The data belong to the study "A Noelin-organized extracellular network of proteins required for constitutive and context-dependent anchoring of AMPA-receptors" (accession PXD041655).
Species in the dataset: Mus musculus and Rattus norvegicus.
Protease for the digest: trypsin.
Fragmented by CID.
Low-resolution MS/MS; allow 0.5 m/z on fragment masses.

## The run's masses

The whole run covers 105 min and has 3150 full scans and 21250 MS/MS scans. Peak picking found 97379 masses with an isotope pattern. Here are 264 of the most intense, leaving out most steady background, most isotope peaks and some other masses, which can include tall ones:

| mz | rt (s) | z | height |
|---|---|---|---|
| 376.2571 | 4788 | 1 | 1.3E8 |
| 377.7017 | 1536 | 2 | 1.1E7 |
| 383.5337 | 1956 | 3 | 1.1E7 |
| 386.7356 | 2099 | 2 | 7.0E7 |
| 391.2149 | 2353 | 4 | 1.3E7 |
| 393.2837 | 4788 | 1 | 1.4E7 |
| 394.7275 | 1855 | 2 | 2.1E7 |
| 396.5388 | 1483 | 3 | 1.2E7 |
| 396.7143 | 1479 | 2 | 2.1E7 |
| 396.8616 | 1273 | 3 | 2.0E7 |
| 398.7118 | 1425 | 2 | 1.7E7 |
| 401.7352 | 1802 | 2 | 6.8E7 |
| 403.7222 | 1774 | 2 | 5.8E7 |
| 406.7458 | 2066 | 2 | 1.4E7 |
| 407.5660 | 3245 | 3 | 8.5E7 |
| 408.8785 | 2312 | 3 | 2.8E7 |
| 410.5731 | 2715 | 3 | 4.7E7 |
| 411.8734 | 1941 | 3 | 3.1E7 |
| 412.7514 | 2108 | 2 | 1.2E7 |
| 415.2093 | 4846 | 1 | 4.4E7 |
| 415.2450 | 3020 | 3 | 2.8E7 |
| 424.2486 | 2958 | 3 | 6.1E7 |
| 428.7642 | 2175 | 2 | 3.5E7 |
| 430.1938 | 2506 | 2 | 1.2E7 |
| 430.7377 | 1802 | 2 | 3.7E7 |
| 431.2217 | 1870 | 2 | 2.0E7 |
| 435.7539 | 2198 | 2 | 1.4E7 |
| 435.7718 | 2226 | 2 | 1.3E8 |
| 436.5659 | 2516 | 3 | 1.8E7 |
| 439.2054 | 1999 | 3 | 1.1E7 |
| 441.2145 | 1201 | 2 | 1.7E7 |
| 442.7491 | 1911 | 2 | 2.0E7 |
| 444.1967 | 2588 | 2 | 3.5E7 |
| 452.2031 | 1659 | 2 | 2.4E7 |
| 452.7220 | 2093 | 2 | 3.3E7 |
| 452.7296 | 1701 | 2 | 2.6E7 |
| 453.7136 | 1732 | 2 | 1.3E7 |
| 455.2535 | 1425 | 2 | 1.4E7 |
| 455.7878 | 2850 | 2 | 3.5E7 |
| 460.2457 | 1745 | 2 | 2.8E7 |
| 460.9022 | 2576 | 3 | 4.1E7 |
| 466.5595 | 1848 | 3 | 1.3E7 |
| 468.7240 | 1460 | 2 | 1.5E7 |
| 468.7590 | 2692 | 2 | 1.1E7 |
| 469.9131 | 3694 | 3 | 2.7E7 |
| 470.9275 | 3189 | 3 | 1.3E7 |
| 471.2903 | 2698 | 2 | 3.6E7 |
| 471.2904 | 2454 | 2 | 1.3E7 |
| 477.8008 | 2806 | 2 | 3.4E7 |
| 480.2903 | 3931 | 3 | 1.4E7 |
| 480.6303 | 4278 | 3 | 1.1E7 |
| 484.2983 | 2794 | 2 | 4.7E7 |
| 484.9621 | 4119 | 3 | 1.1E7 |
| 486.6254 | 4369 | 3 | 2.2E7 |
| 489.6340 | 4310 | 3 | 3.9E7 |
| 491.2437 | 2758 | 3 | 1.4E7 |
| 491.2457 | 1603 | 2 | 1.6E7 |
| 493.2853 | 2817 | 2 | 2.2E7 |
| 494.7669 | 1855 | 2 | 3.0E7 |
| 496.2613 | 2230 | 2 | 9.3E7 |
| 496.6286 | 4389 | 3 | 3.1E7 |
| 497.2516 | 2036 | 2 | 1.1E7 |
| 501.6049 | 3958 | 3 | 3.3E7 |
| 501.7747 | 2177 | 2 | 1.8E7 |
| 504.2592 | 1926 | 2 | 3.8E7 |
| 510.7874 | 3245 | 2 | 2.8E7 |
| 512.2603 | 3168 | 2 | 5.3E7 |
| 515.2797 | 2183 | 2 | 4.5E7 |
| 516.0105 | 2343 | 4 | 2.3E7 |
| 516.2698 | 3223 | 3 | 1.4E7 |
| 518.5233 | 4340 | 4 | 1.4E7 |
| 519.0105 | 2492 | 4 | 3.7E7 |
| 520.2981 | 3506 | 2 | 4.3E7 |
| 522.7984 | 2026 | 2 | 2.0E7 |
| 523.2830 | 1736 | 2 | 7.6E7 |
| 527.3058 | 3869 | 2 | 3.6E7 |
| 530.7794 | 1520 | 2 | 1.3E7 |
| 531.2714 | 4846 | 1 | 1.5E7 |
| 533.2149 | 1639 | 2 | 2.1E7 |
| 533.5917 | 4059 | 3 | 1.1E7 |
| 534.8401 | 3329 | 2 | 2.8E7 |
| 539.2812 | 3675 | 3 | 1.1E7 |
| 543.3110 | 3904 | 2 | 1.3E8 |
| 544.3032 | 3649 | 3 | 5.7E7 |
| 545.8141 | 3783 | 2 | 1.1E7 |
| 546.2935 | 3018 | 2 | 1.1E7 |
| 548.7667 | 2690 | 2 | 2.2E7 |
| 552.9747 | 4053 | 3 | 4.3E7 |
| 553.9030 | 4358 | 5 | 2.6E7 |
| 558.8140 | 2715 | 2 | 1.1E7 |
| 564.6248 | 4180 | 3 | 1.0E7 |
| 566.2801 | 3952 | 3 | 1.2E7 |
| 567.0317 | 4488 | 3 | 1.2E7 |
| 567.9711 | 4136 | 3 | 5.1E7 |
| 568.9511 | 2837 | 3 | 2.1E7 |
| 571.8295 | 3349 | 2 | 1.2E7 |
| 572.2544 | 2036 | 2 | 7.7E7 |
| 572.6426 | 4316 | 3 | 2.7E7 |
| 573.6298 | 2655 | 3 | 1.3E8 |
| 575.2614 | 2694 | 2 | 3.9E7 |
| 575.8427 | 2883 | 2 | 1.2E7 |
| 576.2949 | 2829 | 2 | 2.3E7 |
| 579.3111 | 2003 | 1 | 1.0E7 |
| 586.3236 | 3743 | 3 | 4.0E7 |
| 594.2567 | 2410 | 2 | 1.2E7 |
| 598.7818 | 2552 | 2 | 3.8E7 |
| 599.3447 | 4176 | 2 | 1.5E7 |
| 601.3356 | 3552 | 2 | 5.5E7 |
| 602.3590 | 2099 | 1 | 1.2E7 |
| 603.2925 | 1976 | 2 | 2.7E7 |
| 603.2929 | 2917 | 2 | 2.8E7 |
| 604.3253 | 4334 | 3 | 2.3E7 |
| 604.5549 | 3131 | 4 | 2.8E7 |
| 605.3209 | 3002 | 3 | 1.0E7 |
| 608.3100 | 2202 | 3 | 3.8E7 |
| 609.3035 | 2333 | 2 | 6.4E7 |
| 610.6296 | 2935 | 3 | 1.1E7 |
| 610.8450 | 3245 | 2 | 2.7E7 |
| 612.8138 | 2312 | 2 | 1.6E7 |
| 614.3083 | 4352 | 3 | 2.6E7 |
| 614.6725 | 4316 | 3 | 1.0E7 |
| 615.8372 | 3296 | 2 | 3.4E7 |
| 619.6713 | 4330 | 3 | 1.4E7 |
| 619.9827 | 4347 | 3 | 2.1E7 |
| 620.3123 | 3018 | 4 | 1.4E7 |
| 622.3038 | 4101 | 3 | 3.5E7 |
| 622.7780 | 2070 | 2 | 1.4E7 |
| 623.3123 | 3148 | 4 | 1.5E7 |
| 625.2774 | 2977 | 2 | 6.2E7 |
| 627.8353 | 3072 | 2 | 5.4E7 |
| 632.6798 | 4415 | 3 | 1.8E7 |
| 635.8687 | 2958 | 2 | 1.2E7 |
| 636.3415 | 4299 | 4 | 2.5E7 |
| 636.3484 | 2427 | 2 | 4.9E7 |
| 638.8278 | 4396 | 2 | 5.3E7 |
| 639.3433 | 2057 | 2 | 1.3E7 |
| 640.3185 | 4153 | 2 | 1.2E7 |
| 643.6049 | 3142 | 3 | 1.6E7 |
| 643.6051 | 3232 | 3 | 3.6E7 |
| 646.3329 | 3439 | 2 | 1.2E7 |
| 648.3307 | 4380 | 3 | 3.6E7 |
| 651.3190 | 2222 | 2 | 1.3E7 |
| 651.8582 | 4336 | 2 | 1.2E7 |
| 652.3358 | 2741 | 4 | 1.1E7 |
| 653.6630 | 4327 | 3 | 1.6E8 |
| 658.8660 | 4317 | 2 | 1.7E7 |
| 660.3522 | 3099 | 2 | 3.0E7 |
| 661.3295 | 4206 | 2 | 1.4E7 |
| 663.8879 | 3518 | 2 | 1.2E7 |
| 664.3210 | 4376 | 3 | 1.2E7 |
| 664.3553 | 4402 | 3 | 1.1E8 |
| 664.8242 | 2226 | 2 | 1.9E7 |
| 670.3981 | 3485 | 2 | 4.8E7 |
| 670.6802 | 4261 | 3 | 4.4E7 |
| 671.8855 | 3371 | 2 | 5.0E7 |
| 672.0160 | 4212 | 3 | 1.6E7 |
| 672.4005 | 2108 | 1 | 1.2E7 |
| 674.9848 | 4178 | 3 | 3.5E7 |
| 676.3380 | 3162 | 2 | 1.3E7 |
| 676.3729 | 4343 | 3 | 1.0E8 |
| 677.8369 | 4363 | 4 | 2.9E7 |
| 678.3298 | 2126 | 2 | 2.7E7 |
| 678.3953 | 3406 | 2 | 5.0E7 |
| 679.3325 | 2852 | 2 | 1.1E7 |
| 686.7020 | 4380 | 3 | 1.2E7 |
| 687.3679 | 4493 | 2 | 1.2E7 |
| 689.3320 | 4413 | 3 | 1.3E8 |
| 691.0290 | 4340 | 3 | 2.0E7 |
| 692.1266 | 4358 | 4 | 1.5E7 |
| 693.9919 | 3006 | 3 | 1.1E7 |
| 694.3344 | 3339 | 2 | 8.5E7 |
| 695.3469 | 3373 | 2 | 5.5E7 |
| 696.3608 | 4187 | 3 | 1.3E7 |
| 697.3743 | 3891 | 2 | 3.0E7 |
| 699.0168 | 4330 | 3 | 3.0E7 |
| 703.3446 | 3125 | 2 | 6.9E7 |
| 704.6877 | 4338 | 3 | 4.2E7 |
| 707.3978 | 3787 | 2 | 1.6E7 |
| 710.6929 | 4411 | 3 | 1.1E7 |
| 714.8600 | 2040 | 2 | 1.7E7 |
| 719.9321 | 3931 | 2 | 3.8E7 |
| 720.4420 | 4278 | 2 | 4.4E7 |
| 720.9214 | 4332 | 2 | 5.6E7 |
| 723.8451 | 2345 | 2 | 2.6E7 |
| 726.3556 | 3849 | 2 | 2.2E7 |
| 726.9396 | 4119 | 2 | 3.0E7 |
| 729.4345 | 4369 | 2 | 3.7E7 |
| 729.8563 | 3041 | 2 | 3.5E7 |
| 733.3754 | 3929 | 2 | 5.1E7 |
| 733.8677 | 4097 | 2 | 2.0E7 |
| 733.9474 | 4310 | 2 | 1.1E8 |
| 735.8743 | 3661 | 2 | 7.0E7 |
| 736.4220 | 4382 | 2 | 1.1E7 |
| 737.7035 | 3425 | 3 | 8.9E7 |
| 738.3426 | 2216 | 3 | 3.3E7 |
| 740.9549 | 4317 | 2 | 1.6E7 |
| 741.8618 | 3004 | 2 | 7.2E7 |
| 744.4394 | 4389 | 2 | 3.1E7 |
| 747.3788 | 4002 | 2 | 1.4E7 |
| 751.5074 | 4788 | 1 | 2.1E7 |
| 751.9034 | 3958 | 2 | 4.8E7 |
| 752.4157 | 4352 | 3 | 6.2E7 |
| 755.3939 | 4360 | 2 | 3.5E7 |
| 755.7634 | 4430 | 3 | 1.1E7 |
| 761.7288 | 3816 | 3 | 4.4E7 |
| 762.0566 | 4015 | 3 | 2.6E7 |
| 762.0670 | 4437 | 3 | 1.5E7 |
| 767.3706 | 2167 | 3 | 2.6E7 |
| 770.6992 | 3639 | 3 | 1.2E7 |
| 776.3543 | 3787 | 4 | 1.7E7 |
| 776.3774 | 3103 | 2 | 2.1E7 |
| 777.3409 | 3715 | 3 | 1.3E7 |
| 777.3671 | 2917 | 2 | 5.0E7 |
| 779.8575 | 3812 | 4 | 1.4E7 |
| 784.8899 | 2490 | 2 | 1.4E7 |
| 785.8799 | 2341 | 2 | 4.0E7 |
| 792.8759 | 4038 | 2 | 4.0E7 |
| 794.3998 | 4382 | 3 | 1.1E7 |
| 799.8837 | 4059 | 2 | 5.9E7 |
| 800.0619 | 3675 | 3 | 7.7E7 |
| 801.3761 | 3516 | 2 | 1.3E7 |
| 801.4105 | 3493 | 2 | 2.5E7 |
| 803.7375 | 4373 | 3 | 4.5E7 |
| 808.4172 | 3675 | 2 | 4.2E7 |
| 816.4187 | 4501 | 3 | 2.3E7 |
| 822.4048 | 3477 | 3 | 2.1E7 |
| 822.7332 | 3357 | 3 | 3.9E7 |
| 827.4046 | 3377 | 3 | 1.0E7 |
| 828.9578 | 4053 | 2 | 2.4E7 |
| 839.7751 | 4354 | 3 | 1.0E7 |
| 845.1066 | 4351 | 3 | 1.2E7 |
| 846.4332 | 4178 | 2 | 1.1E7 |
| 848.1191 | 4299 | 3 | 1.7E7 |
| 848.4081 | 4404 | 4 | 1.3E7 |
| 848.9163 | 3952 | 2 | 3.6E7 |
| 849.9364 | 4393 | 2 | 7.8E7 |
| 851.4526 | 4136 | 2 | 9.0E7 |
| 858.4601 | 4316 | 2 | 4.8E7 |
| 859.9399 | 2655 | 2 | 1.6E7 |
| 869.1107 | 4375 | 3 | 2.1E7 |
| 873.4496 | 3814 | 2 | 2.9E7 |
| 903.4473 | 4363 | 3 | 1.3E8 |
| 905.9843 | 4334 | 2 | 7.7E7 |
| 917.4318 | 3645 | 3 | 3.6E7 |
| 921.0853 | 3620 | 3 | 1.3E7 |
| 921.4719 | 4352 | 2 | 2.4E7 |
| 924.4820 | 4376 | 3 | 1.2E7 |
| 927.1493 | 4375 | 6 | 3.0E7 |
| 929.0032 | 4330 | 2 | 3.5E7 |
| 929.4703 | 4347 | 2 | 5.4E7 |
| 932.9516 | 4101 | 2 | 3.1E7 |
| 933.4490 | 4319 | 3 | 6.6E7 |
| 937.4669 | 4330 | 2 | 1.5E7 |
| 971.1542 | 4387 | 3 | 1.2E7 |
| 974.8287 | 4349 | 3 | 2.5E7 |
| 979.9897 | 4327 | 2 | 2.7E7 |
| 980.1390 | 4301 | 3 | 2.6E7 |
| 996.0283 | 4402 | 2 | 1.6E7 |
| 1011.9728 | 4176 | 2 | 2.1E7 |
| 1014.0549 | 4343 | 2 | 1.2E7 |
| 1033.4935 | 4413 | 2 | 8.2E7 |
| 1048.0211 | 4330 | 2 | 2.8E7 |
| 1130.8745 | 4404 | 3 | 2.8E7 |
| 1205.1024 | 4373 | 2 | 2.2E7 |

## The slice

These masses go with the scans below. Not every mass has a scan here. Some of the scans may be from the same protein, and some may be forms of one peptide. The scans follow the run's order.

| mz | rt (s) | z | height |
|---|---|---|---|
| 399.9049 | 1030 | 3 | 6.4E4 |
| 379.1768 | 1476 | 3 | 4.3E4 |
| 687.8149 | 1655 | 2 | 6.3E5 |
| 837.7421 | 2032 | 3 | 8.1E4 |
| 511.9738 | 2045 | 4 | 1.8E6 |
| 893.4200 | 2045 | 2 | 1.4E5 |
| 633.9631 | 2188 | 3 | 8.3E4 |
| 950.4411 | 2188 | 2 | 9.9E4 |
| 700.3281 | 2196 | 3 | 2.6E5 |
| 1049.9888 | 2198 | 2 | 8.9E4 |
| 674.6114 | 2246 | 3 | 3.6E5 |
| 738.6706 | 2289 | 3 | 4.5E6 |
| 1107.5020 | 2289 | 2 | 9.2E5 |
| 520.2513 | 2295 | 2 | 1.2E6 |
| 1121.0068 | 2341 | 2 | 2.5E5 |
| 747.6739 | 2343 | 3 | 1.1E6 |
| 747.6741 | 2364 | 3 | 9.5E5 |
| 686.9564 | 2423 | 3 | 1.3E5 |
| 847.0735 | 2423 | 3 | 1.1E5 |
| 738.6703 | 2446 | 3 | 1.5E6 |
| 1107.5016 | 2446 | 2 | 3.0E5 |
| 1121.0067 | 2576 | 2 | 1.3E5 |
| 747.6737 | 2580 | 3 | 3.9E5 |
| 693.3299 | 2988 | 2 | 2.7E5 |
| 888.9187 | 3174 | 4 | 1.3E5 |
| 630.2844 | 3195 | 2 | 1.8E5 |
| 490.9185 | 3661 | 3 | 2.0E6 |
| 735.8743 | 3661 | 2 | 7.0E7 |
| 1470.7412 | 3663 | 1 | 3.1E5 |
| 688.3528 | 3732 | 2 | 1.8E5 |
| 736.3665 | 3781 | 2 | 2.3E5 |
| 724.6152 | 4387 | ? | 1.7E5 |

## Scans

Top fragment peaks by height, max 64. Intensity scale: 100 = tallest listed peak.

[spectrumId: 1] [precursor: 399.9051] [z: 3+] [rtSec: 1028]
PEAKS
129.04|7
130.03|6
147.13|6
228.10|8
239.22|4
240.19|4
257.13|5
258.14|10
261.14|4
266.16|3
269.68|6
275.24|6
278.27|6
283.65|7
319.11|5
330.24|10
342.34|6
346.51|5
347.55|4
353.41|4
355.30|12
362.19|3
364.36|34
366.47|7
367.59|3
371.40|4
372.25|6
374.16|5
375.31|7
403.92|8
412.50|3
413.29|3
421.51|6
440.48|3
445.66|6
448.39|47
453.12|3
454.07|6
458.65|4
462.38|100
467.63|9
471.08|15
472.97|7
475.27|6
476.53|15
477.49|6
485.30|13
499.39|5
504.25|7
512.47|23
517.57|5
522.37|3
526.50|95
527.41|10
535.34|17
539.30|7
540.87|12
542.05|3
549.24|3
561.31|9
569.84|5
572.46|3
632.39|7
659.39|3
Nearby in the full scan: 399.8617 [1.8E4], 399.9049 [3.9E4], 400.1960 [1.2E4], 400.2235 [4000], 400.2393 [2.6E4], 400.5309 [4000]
Marked peaks: y1 147.13, y2 275.24, y3 374.16, y4 471.08, y5 572.46, b6++ 364.36, b8++ 462.38, b9++ 526.50, y2-NH3 258.14, y9-H2O++ 512.47, b6-H2O++ 355.30, b7-H2O++ 403.92
Top hit: RRLEATPVQK - 99%
From: MAP7 domain-containing protein 1 (Map7d1, A2AJI0)

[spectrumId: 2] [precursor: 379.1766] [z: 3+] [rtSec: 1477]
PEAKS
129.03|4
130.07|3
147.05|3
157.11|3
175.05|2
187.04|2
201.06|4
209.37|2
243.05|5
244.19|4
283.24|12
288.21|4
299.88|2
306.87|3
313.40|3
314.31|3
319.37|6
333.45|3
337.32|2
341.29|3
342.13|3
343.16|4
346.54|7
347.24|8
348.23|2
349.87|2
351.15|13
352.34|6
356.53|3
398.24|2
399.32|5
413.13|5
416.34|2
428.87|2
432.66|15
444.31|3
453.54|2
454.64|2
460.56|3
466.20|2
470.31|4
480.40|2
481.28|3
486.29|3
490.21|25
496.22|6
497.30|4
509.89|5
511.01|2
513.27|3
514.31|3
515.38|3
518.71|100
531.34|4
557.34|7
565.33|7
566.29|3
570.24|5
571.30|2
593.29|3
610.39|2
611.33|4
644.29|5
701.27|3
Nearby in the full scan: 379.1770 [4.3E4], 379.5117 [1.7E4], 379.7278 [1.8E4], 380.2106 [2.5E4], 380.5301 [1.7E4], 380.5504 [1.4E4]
Marked peaks: y1 147.05, y5 644.29, y6 701.27, y6++ 351.15, y7++ 432.66, y8++ 490.21, y9++ 518.71, b2 157.11, y7-H2O+++ or y7-NH3+++ 283.24
Top hit: VGDYGLSHC(cam)K - 99%
From: Serine/threonine-protein kinase LMTK1 (Aatk, Q80YE4)

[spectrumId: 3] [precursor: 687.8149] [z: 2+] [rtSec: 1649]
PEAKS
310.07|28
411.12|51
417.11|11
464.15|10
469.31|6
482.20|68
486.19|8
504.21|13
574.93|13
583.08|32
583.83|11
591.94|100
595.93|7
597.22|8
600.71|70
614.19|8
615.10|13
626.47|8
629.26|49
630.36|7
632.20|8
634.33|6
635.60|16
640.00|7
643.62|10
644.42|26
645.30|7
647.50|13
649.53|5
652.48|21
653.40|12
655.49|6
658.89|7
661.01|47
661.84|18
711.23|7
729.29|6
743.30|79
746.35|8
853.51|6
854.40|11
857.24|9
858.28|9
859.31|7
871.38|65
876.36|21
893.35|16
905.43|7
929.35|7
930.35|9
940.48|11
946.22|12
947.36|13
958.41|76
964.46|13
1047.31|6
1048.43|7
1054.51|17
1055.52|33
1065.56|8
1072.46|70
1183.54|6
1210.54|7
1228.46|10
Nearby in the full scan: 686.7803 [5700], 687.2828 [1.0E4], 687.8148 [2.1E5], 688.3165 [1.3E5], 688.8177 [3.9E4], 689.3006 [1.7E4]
Marked peaks: y2 310.07, y3 411.12, y4 482.20, y5 629.26, y6 743.30, y7 871.38, y8 958.41, y9 1072.46, y10++ 600.71, y11++ 644.42, b4 417.11, b5 504.21, b6 632.20, b7 746.35, b8 893.35, b9 964.46, b10 1065.56, b11 1228.46, y4-H2O 464.15, y7-H2O 853.51, y7-NH3 854.40, y8-H2O 940.48, y9-H2O 1054.51, y10-NH3 1183.54, b5-H2O 486.19, b6-H2O 614.19, b6-NH3 615.10, b7-NH3 729.29, b8-NH3 876.36, b9-NH3 947.36, b10-H2O 1047.31, b10-NH3 1048.43, b11-H2O 1210.54, y5 13C 630.36
Top hit: SSQNSQNFATYK - 99%
From: Glutamate receptor 2 (Gria2, P23819)

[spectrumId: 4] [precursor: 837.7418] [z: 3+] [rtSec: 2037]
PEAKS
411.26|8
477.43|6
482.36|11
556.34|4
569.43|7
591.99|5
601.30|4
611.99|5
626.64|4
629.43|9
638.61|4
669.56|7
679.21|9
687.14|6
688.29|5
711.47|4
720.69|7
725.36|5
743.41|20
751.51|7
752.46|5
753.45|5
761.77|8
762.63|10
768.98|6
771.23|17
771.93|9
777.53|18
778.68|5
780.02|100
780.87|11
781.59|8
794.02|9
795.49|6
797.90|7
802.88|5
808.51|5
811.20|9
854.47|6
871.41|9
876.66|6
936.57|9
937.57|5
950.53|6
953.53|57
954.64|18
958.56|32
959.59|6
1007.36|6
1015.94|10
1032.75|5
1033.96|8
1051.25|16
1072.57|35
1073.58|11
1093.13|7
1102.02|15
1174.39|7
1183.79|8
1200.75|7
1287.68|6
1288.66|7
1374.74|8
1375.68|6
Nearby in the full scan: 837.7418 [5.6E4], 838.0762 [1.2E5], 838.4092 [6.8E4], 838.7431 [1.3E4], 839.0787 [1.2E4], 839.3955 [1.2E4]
Against scan 3, this peptide measures about 1136.59 Da heavier. Shared peaks include that scan's y3, y4, y5, y6, y7, y8 and y9.
Marked peaks: y3 411.26, y4 482.36, y5 629.43, y6 743.41, y7 871.41, y8 958.56, y9 1072.57, y10 1200.75, y11 1287.68, y12 1374.74, y14++ 780.02, y17++ 950.53, b9 953.53, b9++ 477.43, b11++ 569.43, b15++ 777.53, b19++ 1015.94, b20++ 1051.25, b21++ 1102.02, y6-H2O 725.36, y7-NH3 854.47, b9-NH3 936.57, b9-NH3 13C 937.57, b9 13C 954.64, y8 13C 959.59, y9 13C 1073.58, y12 13C 1375.68
Top hit: VAKNAQNINPSSSQNSQNFATYK - 99%
From: Glutamate receptor 2 (Gria2, P23819)

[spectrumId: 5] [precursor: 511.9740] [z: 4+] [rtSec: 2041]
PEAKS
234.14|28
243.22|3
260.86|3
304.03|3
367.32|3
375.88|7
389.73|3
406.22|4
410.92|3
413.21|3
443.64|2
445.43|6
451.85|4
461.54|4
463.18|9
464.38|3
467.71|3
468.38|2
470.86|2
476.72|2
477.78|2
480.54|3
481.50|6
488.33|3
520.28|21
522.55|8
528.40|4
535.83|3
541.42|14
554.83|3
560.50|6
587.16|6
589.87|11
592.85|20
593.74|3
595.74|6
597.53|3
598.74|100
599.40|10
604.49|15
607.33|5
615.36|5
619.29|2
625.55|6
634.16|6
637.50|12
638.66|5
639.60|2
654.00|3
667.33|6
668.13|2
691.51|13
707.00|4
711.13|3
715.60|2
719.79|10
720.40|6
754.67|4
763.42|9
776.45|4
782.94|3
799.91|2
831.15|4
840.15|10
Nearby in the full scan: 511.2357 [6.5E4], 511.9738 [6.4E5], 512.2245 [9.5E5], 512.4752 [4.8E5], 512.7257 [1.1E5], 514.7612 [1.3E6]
Marked peaks: no assignments
Top hit: none found

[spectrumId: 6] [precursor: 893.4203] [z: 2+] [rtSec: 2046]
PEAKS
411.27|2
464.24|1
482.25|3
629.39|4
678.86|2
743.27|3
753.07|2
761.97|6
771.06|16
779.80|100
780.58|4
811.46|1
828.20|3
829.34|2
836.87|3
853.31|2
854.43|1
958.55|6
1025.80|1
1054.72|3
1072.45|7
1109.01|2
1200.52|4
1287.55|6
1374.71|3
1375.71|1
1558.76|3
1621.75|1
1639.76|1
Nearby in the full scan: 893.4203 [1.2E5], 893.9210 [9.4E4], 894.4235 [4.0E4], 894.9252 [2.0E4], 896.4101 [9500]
Compared with scan 3, this peptide measures about 411.21 Da heavier. The peaks in common include that scan's y3, y5, y6, y8 and y9. Moved by the same mass: scan 3's b11 to 1639.76 (b15 here).
Marked peaks: y3 411.27, y5 629.39, y6 743.27, y8 958.55, y9 1072.45, y10 1200.52, y12 1374.71, y14 1558.76, y14++ 779.80, y15++ 836.87, b15 1639.76, y9-H2O 1054.72, y14-H2O++ 771.06, b8-NH3 811.46, b15-H2O 1621.75
Top hit: INPSSSQNSQNFATYK - 99%
From: Glutamate receptor 2 (Gria2, P23819)

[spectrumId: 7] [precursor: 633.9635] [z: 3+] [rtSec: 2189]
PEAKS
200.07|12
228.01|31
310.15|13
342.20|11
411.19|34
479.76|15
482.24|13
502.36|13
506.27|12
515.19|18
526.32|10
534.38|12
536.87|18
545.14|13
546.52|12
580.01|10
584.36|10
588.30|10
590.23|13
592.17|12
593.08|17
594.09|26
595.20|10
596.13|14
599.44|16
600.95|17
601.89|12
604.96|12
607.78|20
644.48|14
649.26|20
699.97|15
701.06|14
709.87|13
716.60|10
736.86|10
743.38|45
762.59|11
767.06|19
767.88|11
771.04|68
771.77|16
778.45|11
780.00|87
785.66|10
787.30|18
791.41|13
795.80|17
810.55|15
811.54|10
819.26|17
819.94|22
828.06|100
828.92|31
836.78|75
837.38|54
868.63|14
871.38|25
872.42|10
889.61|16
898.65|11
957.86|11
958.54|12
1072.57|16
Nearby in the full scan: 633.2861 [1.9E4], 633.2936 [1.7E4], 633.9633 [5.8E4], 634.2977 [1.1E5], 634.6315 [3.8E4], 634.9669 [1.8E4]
Against scan 6, this peptide measures about 114.04 Da heavier. Shared peaks include that scan's y3, y6, y8, y9, y14++ and y15++.
Marked peaks: y2 310.15, y3 411.19, y4 482.24, y6 743.38, y7 871.38, y8 958.54, y8++ 479.76, y9 1072.57, y9++ 536.87, y10++ 600.95, y11++ 644.48, y14++ 780.00, y15++ 836.78, b2 228.01, b3 342.20, b5 526.32, b10++ 515.19, b13++ 709.87, b15++ 795.80, y14-H2O++ 771.04, a2 200.07, y15-H2O++ or b8 828.06, y7 13C 872.42
Top hit: NINPSSSQNSQNFATYK - 99%
From: Glutamate receptor 2 (Gria2, P23819)

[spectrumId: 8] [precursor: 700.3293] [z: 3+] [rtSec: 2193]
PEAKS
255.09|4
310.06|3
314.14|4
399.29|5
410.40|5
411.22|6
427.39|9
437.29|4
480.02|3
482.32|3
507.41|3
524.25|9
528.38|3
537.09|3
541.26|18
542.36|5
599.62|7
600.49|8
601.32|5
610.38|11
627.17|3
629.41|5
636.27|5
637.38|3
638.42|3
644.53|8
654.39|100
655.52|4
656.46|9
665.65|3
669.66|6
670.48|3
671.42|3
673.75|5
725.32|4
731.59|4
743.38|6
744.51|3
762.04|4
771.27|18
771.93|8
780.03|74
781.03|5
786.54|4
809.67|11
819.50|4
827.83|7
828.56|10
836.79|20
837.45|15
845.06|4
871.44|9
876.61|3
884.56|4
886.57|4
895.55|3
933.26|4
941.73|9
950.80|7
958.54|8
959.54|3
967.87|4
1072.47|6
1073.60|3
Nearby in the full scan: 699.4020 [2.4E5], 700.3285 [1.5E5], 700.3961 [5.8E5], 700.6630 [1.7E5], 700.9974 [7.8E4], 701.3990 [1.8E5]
Against scan 7, the neutral mass is about 199.10 Da heavier. Recurring here: that scan's y4, y6, y7, y8, y9, y11++, y14++ and y15++. Shifted by that mass, divided by the ion's charge: scan 7's b3 to 541.26 (b5 here), b13++ to 809.67 (b15++ here).
Marked peaks: y3 411.22, y4 482.32, y5 629.41, y6 743.38, y7 871.44, y8 958.54, y9 1072.47, y11++ 644.53, y14++ 780.03, y15++ 836.79, b3 314.14, b5 541.26, b15++ 809.67, y17-H2O++ 941.73, b5-NH3 524.25, a6 610.38, b4 or y7-H2O++ 427.39, y14-NH3++ or y14-H2O++ 771.27, b5 13C 542.36, y6 13C 744.51, y8 13C 959.54, y9 13C 1073.60
Top hit: AQNINPSSSQNSQNFATYK - 99%
From: Glutamate receptor 2 (Gria2, P23819)

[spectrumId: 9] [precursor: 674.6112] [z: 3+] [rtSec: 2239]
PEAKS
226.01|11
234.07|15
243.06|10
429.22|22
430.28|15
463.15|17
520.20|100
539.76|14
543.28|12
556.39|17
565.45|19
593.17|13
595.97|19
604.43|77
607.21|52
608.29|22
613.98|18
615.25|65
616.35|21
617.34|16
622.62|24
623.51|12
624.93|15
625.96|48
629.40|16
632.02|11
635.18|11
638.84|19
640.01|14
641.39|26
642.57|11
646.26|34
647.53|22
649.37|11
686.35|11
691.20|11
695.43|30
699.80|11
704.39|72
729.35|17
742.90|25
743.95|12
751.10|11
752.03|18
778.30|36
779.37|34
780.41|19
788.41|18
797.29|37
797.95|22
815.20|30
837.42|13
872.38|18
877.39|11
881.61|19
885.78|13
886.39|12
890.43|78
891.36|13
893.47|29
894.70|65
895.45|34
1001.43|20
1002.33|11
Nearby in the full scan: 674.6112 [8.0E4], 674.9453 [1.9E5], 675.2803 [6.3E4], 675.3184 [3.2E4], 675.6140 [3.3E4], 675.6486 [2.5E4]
Marked peaks: y2 234.07, y5 463.15, y6 520.20, y7 607.21, y9 815.20, y11 1001.43, y12++ 565.45, y13++ 622.62, y14++ 704.39, y15++ 797.29, y16++ 890.43, b2 243.06, b3 429.22, b4 615.25, b5 778.30, b9++ 604.43, b12++ 752.03, b15++ 837.42, b16++ 894.70, b17+++ 625.96, y8-H2O 646.26, b12-H2O++ 742.90, b8++ or b14+++ 539.76, y7 13C 608.29, b4 13C 616.35, y11 13C 1002.33
Top hit: NKWWYDKGEC(triox)GSGGGDSK - 90%
From: Glutamate receptor 2 (Gria2, P23819) (or a close relative)

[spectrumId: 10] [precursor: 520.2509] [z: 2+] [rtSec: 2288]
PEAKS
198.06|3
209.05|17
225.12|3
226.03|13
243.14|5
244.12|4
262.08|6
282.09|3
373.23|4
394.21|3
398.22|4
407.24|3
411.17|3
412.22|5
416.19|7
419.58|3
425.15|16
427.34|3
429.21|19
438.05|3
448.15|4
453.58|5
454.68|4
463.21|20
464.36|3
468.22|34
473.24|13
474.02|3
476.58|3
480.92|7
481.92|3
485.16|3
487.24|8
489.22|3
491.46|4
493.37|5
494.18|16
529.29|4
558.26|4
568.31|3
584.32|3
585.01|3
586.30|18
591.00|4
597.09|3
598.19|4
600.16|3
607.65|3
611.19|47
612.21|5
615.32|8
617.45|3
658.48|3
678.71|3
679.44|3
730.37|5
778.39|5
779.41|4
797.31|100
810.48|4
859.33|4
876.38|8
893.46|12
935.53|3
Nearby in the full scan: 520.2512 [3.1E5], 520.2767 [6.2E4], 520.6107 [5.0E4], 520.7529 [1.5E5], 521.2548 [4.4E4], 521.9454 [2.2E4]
Relative to scan 9, the neutral mass is about 982.32 Da lighter. Recurring here: that scan's b2, b3, b4 and b5.
Marked peaks: y2 262.08, y3 425.15, y4 611.19, y5 797.31, y6++ 463.21, b2 243.14, b3 429.21, b4 615.32, b5 778.39, b6 893.46, y3-H2O 407.24, b2-H2O 225.12, b2-NH3 226.03, b3-H2O 411.17, b3-NH3 412.22, b4-NH3 598.19, b6-NH3 876.38, y4 13C 612.21
Top hit: NKWWYDK - 99%
From: Glutamate receptor 2 (Gria2, P23819) (or a close relative)

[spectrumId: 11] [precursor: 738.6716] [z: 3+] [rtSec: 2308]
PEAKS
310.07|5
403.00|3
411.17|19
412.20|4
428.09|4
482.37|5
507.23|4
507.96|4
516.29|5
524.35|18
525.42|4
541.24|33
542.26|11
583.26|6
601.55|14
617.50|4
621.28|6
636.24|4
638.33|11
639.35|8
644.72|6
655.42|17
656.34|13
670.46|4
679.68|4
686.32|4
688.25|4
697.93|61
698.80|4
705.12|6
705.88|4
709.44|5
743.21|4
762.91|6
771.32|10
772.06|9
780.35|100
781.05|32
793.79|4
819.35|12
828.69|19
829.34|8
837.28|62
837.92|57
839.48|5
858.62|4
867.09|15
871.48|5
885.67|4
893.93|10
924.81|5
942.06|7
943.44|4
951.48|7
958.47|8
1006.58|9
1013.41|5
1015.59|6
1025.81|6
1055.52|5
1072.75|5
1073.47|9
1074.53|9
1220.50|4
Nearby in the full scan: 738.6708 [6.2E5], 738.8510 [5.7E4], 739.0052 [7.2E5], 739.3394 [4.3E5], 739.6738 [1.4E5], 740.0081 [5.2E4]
Compared with scan 8, this peptide measures about 115.03 Da heavier. Shared peaks include that scan's y3, y4, y7, y8, y11++, y14++ and y15++. Shifted by that mass, divided by the ion's charge: that scan's b15++ to 867.09 (b16++ here).
Marked peaks: y2 310.07, y3 411.17, y4 482.37, y7 871.48, y8 958.47, y9 1073.47, y10++ 601.55, y11++ 644.72, y12++ 688.25, y14++ 780.35, y15++ 837.28, y16++ 893.93, b4 428.09, b5 541.24, b6 655.42, b8 839.48, b10 1013.41, b10++ 507.23, b16++ 867.09, y9-H2O 1055.52, y14-H2O++ 771.32, b6-NH3 638.33, y3 13C 412.20, b5 13C 542.26
Top hit: NAQNINPSSSQN(deam)SQNFATYK - 85% or NAQNINPSSSQ(deam)NSQNFATYK - 10%
The doubt is over which residue is modified.
From: Glutamate receptor 2 (Gria2, P23819)

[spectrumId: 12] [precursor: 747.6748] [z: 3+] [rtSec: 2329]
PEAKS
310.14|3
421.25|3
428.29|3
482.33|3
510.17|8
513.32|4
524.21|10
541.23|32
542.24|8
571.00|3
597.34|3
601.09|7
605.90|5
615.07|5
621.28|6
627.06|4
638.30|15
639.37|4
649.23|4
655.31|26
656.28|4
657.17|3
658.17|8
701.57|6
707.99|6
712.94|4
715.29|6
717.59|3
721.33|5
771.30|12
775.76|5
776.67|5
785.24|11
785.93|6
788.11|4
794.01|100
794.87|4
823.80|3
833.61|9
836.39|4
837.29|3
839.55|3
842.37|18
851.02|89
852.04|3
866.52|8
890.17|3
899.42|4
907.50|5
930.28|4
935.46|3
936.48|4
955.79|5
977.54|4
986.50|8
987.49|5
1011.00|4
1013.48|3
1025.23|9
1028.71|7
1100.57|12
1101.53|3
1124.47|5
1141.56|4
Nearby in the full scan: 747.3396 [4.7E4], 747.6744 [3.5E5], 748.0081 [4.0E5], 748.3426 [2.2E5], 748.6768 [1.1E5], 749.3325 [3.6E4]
Relative to scan 11, the neutral mass is about 27.01 Da heavier. Shared peaks include scan 11's b4, b5, b6, b10 and y2. Moved by the same mass, divided by the ion's charge: that scan's y9 to 1100.57, y14++ to 794.01, y15++ to 851.02, y16++ to 907.50.
Marked peaks: y2 310.14, y4 510.17, y6 771.30, y7 899.42, y8 986.50, y9 1100.57, y14++ 794.01, y15++ 851.02, y16++ 907.50, b4 428.29, b5 541.23, b6 655.31, b10 1013.48, b11 1141.56, b5-NH3 524.21, b6-NH3 638.30, y14-H2O++ or y14-NH3++ 785.24, b5 13C 542.24, b6 13C 656.28, y8 13C 987.49, y9 13C 1101.53
Top hit: NAQNINPSSSQNSQNFAT(fo)YK - 85% or none of these - 15%
From: Glutamate receptor 2 (Gria2, P23819)

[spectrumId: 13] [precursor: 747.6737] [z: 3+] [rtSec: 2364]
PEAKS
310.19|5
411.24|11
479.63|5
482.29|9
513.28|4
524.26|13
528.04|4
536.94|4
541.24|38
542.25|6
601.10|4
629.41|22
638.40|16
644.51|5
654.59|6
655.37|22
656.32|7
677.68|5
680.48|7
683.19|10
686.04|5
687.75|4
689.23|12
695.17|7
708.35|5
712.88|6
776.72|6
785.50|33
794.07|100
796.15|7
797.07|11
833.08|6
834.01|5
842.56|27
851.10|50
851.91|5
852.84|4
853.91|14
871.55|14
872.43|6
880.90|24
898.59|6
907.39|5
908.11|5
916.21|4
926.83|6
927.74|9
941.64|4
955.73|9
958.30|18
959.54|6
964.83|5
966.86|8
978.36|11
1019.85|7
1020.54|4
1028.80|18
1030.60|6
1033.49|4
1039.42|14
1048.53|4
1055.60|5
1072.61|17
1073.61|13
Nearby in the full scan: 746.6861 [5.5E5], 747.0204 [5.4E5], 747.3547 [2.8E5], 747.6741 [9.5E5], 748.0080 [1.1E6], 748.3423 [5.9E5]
Same precursor as scan 12. A modification may sit on another residue here, which would move the fragments between the two sites. Shared peaks include scan 12's b5, b6, y2, y14++ and y15++.
Marked peaks: y2 310.19, y3 411.24, y4 482.29, y5 629.41, y7 871.55, y9 1072.61, y11++ 644.51, y14++ 794.07, y15++ 851.10, y18++ 1028.80, b5 541.24, b6 655.37, b5-NH3 524.26, b6-NH3 638.40, b5 13C 542.25, b6 13C 656.32, y7 13C 872.43, y9 13C 1073.61
Top hit: NAQNINPS(fo)SSQNSQNFATYK - 55% or NAQNINPSS(fo)SQNSQNFATYK - 20% or NAQNINPSSS(fo)QNSQNFATYK - 15%
The doubt is over which residue is modified.
From: Glutamate receptor 2 (Gria2, P23819)

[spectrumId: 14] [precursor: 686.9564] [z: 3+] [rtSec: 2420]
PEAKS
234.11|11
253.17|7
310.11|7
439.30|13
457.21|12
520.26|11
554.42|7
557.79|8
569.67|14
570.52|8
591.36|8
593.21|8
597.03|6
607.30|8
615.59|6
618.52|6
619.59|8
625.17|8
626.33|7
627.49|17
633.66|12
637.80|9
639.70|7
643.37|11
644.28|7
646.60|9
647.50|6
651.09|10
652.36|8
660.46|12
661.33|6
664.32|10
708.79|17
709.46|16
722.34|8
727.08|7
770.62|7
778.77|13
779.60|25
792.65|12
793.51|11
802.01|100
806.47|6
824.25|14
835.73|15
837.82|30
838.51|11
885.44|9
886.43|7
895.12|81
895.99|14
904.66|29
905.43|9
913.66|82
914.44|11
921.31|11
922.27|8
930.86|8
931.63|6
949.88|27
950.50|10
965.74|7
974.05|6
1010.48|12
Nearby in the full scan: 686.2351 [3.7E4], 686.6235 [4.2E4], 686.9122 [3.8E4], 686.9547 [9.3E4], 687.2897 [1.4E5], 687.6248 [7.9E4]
Relative to scan 9, the neutral mass is about 37.04 Da heavier. Shared peaks include that scan's y2, y6 and y7. Shifted by that mass, divided by the ion's charge: scan 9's b16++ to 913.66.
Marked peaks: y2 234.11, y6 520.26, y7 607.30, y8 664.32, y9 824.25, y11 1010.48, y12++ 569.67, y13++ 627.49, y14++ 708.79, y15++ 802.01, y16++ 895.12, b3 457.21, b4 643.37, b5 806.47, b6 921.31, b16++ 913.66, y17-H2O++ 949.88, b2-H2O 253.17, b4-H2O 625.17, b6 13C 922.27
Top hit: (fo)-NKWWYDKGEC(cam)GSGGGDSK - 70% or NK(fo)WWYDKGEC(cam)GSGGGDSK - 20%
The doubt is over which residue is modified.
From: Glutamate receptor 2 (Gria2, P23819) (or a close relative)

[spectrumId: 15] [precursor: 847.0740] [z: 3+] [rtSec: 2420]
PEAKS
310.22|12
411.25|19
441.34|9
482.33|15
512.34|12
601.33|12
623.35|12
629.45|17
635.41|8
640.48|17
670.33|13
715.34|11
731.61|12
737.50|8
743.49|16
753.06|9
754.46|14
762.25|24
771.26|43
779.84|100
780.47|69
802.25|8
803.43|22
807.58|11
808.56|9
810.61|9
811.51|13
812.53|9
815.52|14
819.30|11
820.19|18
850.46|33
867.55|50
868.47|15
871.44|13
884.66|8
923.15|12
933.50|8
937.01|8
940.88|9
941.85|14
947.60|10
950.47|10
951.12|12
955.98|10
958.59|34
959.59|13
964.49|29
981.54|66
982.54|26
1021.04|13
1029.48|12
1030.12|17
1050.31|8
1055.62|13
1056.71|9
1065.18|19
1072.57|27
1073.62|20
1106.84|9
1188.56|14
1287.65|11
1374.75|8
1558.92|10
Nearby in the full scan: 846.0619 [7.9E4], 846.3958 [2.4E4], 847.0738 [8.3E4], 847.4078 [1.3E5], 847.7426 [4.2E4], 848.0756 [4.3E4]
Marked peaks: y2 310.22, y3 411.25, y4 482.33, y5 629.45, y6 743.49, y7 871.44, y8 958.59, y9 1072.57, y11 1287.65, y12 1374.75, y13++ 731.61, y14 1558.92, y14++ 779.84, y17++ 950.47, y19++ 1050.31, b4 441.34, b5 512.34, b6 640.48, b7 754.46, b8 867.55, b9 981.54, b13++ 670.33, b18++ 955.98, b19++ 1029.48, b20++ 1065.18, y11-H2O++ 635.41, y16-H2O++ 884.66, b6-NH3 623.35, b7-NH3 737.50, b8-NH3 850.46, b21-H2O++ or y20++ 1106.84, b8 13C 868.47, y8 13C 959.59, b9 13C 982.54, y9 13C 1073.62
Top hit: (fo)-VAKNAQNINPSSSQNSQNFATYK - 50% or VAK(fo)NAQNINPSSSQNSQNFATYK - 35% or none of these - 15%
The doubt is over which residue is modified.
From: Glutamate receptor 2 (Gria2, P23819)

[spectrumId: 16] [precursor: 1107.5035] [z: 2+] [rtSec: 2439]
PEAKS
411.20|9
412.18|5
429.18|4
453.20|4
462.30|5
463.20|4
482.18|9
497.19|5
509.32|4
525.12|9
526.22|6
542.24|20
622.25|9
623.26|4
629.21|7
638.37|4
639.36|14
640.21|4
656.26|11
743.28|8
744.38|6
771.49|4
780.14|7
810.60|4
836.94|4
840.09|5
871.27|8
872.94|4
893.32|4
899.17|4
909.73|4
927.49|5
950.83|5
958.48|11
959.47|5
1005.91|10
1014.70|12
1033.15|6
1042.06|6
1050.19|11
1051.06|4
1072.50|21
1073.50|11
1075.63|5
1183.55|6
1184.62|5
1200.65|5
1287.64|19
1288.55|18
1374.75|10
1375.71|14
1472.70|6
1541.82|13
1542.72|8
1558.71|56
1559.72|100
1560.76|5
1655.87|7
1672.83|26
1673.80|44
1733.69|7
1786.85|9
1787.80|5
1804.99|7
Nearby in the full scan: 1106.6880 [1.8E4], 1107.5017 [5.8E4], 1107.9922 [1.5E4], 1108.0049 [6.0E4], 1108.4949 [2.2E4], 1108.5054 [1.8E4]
Marked peaks: y4 482.18, y5 629.21, y6 743.28, y7 871.27, y8 958.48, y9 1072.50, y10 1200.65, y11 1287.64, y12 1374.75, y14 1558.71, y14++ 780.14, y15 1672.83, y15++ 836.94, y16++ 893.32, y18++ 1014.70, y19++ 1050.19, b4 429.18, b5 542.24, b6 656.26, b9 927.49, y10-NH3 1183.55, y14-NH3 1541.82, b5-NH3 525.12, b6-H2O 638.37, b6-NH3 639.36, b17-NH3 1786.85, y3 or b4-H2O 411.20, b6-NH3 13C 640.21, y8 13C 959.47, y9 13C 1073.50, y10-NH3 13C 1184.62, y11 13C 1288.55, y14-NH3 13C 1542.72, b17-NH3 13C 1787.80
Top hit: N(deam)AQNINPSSSQNSQNFATYK - 35% or NAQN(deam)INPSSSQNSQNFATYK - 30% or NAQ(deam)NINPSSSQNSQNFATYK - 30%
The doubt is over which residue is modified.
From: Glutamate receptor 2 (Gria2, P23819)

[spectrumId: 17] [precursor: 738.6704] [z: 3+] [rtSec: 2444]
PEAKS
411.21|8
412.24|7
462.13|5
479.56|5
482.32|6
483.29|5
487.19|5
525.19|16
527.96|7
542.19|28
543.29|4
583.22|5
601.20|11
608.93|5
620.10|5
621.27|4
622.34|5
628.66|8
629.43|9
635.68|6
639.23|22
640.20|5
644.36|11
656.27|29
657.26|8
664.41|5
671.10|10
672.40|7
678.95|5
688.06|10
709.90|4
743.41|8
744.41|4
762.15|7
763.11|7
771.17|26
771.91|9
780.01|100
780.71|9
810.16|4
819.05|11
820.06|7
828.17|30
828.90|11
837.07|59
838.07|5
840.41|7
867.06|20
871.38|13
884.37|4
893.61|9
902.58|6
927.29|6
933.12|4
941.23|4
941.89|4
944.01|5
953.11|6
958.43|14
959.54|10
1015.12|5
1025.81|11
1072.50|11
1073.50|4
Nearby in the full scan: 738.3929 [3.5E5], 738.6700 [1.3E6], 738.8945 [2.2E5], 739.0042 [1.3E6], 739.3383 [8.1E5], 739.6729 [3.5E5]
Marked peaks: y3 411.21, y4 482.32, y6 743.41, y7 871.38, y8 958.43, y9 1072.50, y10++ 601.20, y11++ 644.36, y12++ 688.06, y14++ 780.01, y15++ 837.07, b5 542.19, b6 656.27, b8 840.41, b16++ 867.06, b5-NH3 525.19, b6-NH3 639.23, y16++ or b17-H2O++ 893.61, b5 13C 543.29, b6-NH3 13C 640.20, b6 13C 657.26, y6 13C 744.41, y8 13C 959.54, y9 13C 1073.50
Top hit: N(deam)AQNINPSSSQNSQNFATYK - 40% or NAQN(deam)INPSSSQNSQNFATYK - 35% or NAQ(deam)NINPSSSQNSQNFATYK - 25%
The doubt is over which residue is modified.
From: Glutamate receptor 2 (Gria2, P23819)

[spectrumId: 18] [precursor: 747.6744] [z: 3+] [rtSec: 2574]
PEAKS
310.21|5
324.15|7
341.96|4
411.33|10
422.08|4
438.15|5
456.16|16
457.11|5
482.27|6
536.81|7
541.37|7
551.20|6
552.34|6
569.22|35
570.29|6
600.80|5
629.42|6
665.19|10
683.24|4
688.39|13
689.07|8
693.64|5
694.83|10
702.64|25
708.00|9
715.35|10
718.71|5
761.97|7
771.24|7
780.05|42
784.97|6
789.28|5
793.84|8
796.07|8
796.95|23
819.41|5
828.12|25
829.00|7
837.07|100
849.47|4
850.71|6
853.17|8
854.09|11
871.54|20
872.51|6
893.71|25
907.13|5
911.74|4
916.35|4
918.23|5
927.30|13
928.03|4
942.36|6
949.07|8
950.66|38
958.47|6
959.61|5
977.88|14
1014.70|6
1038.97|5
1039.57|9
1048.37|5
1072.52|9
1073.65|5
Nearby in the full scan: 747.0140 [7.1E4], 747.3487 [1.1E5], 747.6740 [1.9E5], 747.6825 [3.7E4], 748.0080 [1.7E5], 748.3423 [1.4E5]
Against scan 11, this peptide measures about 27.01 Da heavier. Shared peaks include scan 11's y2, y3, y4, y8, y14++, y15++ and y16++.
Marked peaks: y2 310.21, y3 411.33, y4 482.27, y5 629.42, y8 958.47, y9 1072.52, y10++ 600.80, y14++ 780.05, y15++ 837.07, y16++ 893.71, y17++ 950.66, y18++ 1014.70, b4 456.16, b5 569.22, b6 683.24, b3-H2O 324.15, b4-H2O 438.15, b6-H2O 665.19, b8-H2O 849.47, y7 or b16-H2O++ 871.54, b4 13C 457.11, b5 13C 570.29, y9 13C 1073.65
Top hit: (fo)-NAQNINPSSSQNSQNFATYK - 85% or none of these - 15%
From: Glutamate receptor 2 (Gria2, P23819)

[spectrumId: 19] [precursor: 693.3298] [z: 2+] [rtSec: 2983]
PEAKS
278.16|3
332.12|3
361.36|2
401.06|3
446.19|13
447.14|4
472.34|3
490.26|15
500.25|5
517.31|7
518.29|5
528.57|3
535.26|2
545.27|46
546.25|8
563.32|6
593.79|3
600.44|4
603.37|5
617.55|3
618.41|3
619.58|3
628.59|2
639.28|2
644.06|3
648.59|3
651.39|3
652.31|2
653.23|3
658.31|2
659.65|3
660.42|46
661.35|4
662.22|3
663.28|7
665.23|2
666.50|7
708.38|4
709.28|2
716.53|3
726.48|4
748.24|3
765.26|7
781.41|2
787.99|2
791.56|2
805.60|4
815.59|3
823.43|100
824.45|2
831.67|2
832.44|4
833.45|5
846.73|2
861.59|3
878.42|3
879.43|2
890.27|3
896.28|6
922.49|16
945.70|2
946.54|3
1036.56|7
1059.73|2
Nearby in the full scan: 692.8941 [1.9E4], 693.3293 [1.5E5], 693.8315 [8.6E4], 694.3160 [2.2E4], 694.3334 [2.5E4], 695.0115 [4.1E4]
Marked peaks: y3 361.36, y4 490.26, y5 603.37, y6 660.42, y7 823.43, y8 922.49, y9 1036.56, b5 563.32, b6 726.48, y4-H2O 472.34, b3-H2O 332.12, b4-H2O 446.19, b5-H2O 545.27, b6-H2O 708.38, b7-H2O 765.26, b8-H2O 878.42, a5 535.26, y6 13C 661.35, y7 13C 824.45
Top hit: EGYNVYGIES(fo)VK - 85% or none of these - 15%
From: Glutamate receptor 2 (Gria2, P23819)

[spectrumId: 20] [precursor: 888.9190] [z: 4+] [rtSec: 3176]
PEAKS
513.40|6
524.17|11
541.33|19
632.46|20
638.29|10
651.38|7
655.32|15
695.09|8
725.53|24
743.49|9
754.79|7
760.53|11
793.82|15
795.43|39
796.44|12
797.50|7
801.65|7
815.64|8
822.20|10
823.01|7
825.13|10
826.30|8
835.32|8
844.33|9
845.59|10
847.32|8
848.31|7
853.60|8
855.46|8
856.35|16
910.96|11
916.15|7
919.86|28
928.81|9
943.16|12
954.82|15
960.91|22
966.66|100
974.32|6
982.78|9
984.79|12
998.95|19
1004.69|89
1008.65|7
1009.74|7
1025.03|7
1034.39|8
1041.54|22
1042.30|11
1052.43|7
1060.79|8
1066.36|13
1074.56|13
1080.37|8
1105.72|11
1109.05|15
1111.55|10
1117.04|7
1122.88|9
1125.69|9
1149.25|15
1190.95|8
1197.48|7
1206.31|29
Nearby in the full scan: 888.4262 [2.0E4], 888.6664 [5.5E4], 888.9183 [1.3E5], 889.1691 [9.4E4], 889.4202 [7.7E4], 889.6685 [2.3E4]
Marked peaks: y6 632.46, y7 795.43, y9 1008.65, y14++ 825.13, y16++ 910.96, y17++ 984.79, y18++ 1041.54, y19++ 1105.72, y20++ 1149.25, y21++ 1206.31, y22+++ 847.32, y26+++ 966.66, y27+++ 1004.69, b5 541.33, b6 655.32, b22++ 1190.95, b6-NH3 638.29, b19-H2O++ 1025.03, a5 513.40, y7 13C 796.44
Top hit: NAQNINPSSSQNSQNFATYKEGYNVYGIESVK at M+1 - 98%
From: Glutamate receptor 2 (Gria2, P23819)

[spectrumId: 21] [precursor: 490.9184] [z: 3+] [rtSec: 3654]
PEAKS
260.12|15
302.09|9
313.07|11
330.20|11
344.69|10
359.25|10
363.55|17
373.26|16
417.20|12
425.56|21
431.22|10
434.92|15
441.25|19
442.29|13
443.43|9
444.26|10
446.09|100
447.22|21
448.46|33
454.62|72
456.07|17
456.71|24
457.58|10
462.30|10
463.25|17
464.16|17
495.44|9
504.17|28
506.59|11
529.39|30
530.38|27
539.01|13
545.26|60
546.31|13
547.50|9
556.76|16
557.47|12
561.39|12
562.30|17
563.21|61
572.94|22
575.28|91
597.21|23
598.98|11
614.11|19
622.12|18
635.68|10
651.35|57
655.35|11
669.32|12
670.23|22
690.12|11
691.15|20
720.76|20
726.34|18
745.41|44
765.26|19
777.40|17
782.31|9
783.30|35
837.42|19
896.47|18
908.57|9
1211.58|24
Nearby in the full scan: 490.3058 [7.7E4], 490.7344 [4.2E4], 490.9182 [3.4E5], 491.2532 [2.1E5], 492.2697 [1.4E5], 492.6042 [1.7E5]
Compared with scan 19, this peptide measures about 85.09 Da heavier. Shared peaks include that scan's b5 and b6. Shifted by that mass: scan 19's y4 to 575.28 (y5 here), y6 to 745.41 (y7 here), y7 to 908.57 (y8 here).
Marked peaks: y2 260.12, y3 359.25, y5 575.28, y6++ 344.69, y7 745.41, y7++ 373.26, y8 908.57, y8++ 454.62, y10++ 561.39, b5 563.21, b6 726.34, b6++ 363.55, b7 783.30, b8 896.47, b8++ 448.46, b10++ 556.76, b11 1211.58, b12++ 670.23, b5-H2O 545.26, b7-H2O 765.26, b11-H2O++ 597.21, b4-H2O or y4 446.09, y9++ or b9-H2O++ 504.17, b5-H2O 13C 546.31
Top hit: EGYNVYGIESVKI - 99%
From: Glutamate receptor 2 (Gria2, P23819)

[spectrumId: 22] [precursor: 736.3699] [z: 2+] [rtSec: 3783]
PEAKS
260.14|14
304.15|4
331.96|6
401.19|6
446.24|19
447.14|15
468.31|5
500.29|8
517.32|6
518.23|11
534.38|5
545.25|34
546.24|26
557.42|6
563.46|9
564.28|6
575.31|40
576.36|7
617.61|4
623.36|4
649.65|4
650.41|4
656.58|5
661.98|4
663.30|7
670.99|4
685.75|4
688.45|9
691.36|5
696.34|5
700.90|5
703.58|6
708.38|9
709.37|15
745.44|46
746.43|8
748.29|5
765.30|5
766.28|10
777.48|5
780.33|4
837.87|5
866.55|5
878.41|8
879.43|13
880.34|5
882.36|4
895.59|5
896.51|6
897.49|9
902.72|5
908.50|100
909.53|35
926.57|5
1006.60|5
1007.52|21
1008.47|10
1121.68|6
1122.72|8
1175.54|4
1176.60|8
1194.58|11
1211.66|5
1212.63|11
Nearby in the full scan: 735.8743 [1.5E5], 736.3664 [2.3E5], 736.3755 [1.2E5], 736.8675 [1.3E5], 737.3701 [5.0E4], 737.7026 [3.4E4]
Marked peaks: y2 260.14, y4 446.24, y5 575.31, y6 688.45, y7 745.44, y8 908.50, y9 1007.52, y10 1121.68, b8 896.51, b11 1211.66, b5-H2O 545.25, b6-H2O 708.38, b7-H2O 765.30, b7-NH3 766.28, b8-H2O 878.41, b8-NH3 879.43, b11-NH3 1194.58, y5 13C 576.36, y7 13C 746.43, b8-NH3 13C 880.34, y8 13C 909.53, y9 13C 1008.47
Top hit: EGYNVYGIESVKI at M+1 - 70% or EGYN(deam)VYGIESVKI - 20%
Either deamidation, or the instrument picked a heavier isotope.
From: Glutamate receptor 2 (Gria2, P23819)

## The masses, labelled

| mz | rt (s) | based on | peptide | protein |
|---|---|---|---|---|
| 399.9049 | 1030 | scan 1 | RRLEATPVQK | Map7d1 |
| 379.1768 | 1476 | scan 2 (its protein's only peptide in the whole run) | VGDYGLSHC(cam)K | Aatk (rests on one peptide) |
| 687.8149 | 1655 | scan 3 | SSQNSQNFATYK | Gria2 |
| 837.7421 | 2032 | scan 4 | VAKNAQNINPSSSQNSQNFATYK | Gria2 |
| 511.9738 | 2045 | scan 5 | no label | - |
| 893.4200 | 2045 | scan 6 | INPSSSQNSQNFATYK | Gria2 |
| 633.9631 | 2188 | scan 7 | NINPSSSQNSQNFATYK | Gria2 |
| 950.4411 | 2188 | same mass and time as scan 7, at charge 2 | NINPSSSQNSQNFATYK | Gria2 |
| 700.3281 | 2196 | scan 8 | AQNINPSSSQNSQNFATYK | Gria2 |
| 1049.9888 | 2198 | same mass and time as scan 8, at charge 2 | AQNINPSSSQNSQNFATYK | Gria2 |
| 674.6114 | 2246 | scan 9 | NKWWYDKGEC(triox)GSGGGDSK | Gria2 (or a close relative) |
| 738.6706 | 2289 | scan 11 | NAQNINPSSSQN(deam)SQNFATYK (site uncertain) | Gria2 |
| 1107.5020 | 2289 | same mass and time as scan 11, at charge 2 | NAQNINPSSSQN(deam)SQNFATYK (site uncertain) | Gria2 |
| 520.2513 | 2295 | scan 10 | NKWWYDK | Gria2 (or a close relative) |
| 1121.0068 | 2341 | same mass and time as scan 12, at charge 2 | NAQNINPSSSQNSQNFAT(fo)YK | Gria2 |
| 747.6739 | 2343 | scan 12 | NAQNINPSSSQNSQNFAT(fo)YK | Gria2 |
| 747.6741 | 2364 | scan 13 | NAQNINPS(fo)SSQNSQNFATYK (site uncertain) | Gria2 |
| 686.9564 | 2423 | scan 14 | (fo)-NKWWYDKGEC(cam)GSGGGDSK (site uncertain) | Gria2 (or a close relative) |
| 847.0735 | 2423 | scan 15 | (fo)-VAKNAQNINPSSSQNSQNFATYK (site uncertain) | Gria2 |
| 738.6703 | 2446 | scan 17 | N(deam)AQNINPSSSQNSQNFATYK (site uncertain) | Gria2 |
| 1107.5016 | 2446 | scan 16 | N(deam)AQNINPSSSQNSQNFATYK (site uncertain) | Gria2 |
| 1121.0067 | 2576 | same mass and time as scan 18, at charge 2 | (fo)-NAQNINPSSSQNSQNFATYK | Gria2 |
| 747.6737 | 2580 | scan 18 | (fo)-NAQNINPSSSQNSQNFATYK | Gria2 |
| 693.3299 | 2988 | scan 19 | EGYNVYGIES(fo)VK | Gria2 |
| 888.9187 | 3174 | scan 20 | NAQNINPSSSQNSQNFATYKEGYNVYGIESVK at M+1 | Gria2 |
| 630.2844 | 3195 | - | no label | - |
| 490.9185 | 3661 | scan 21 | EGYNVYGIESVKI | Gria2 |
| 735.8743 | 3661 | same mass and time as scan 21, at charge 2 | EGYNVYGIESVKI | Gria2 |
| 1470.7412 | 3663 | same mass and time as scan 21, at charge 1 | EGYNVYGIESVKI | Gria2 |
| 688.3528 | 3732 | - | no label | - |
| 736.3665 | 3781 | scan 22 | EGYNVYGIESVKI at M+1 (uncertain) | Gria2 |
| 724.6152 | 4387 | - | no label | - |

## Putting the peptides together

- Scans 3, 4, 6, 7, 8, 9, 10, 11, 12, 13, 14, 15, 16, 17, 18, 19, 20, 21 and 22: 11 peptides of Glutamate receptor 2 (Gria2, P23819). These scans cover residues 785-802 and 848-883 of its 883 residues. 2 of the peptides could also come from a close relative.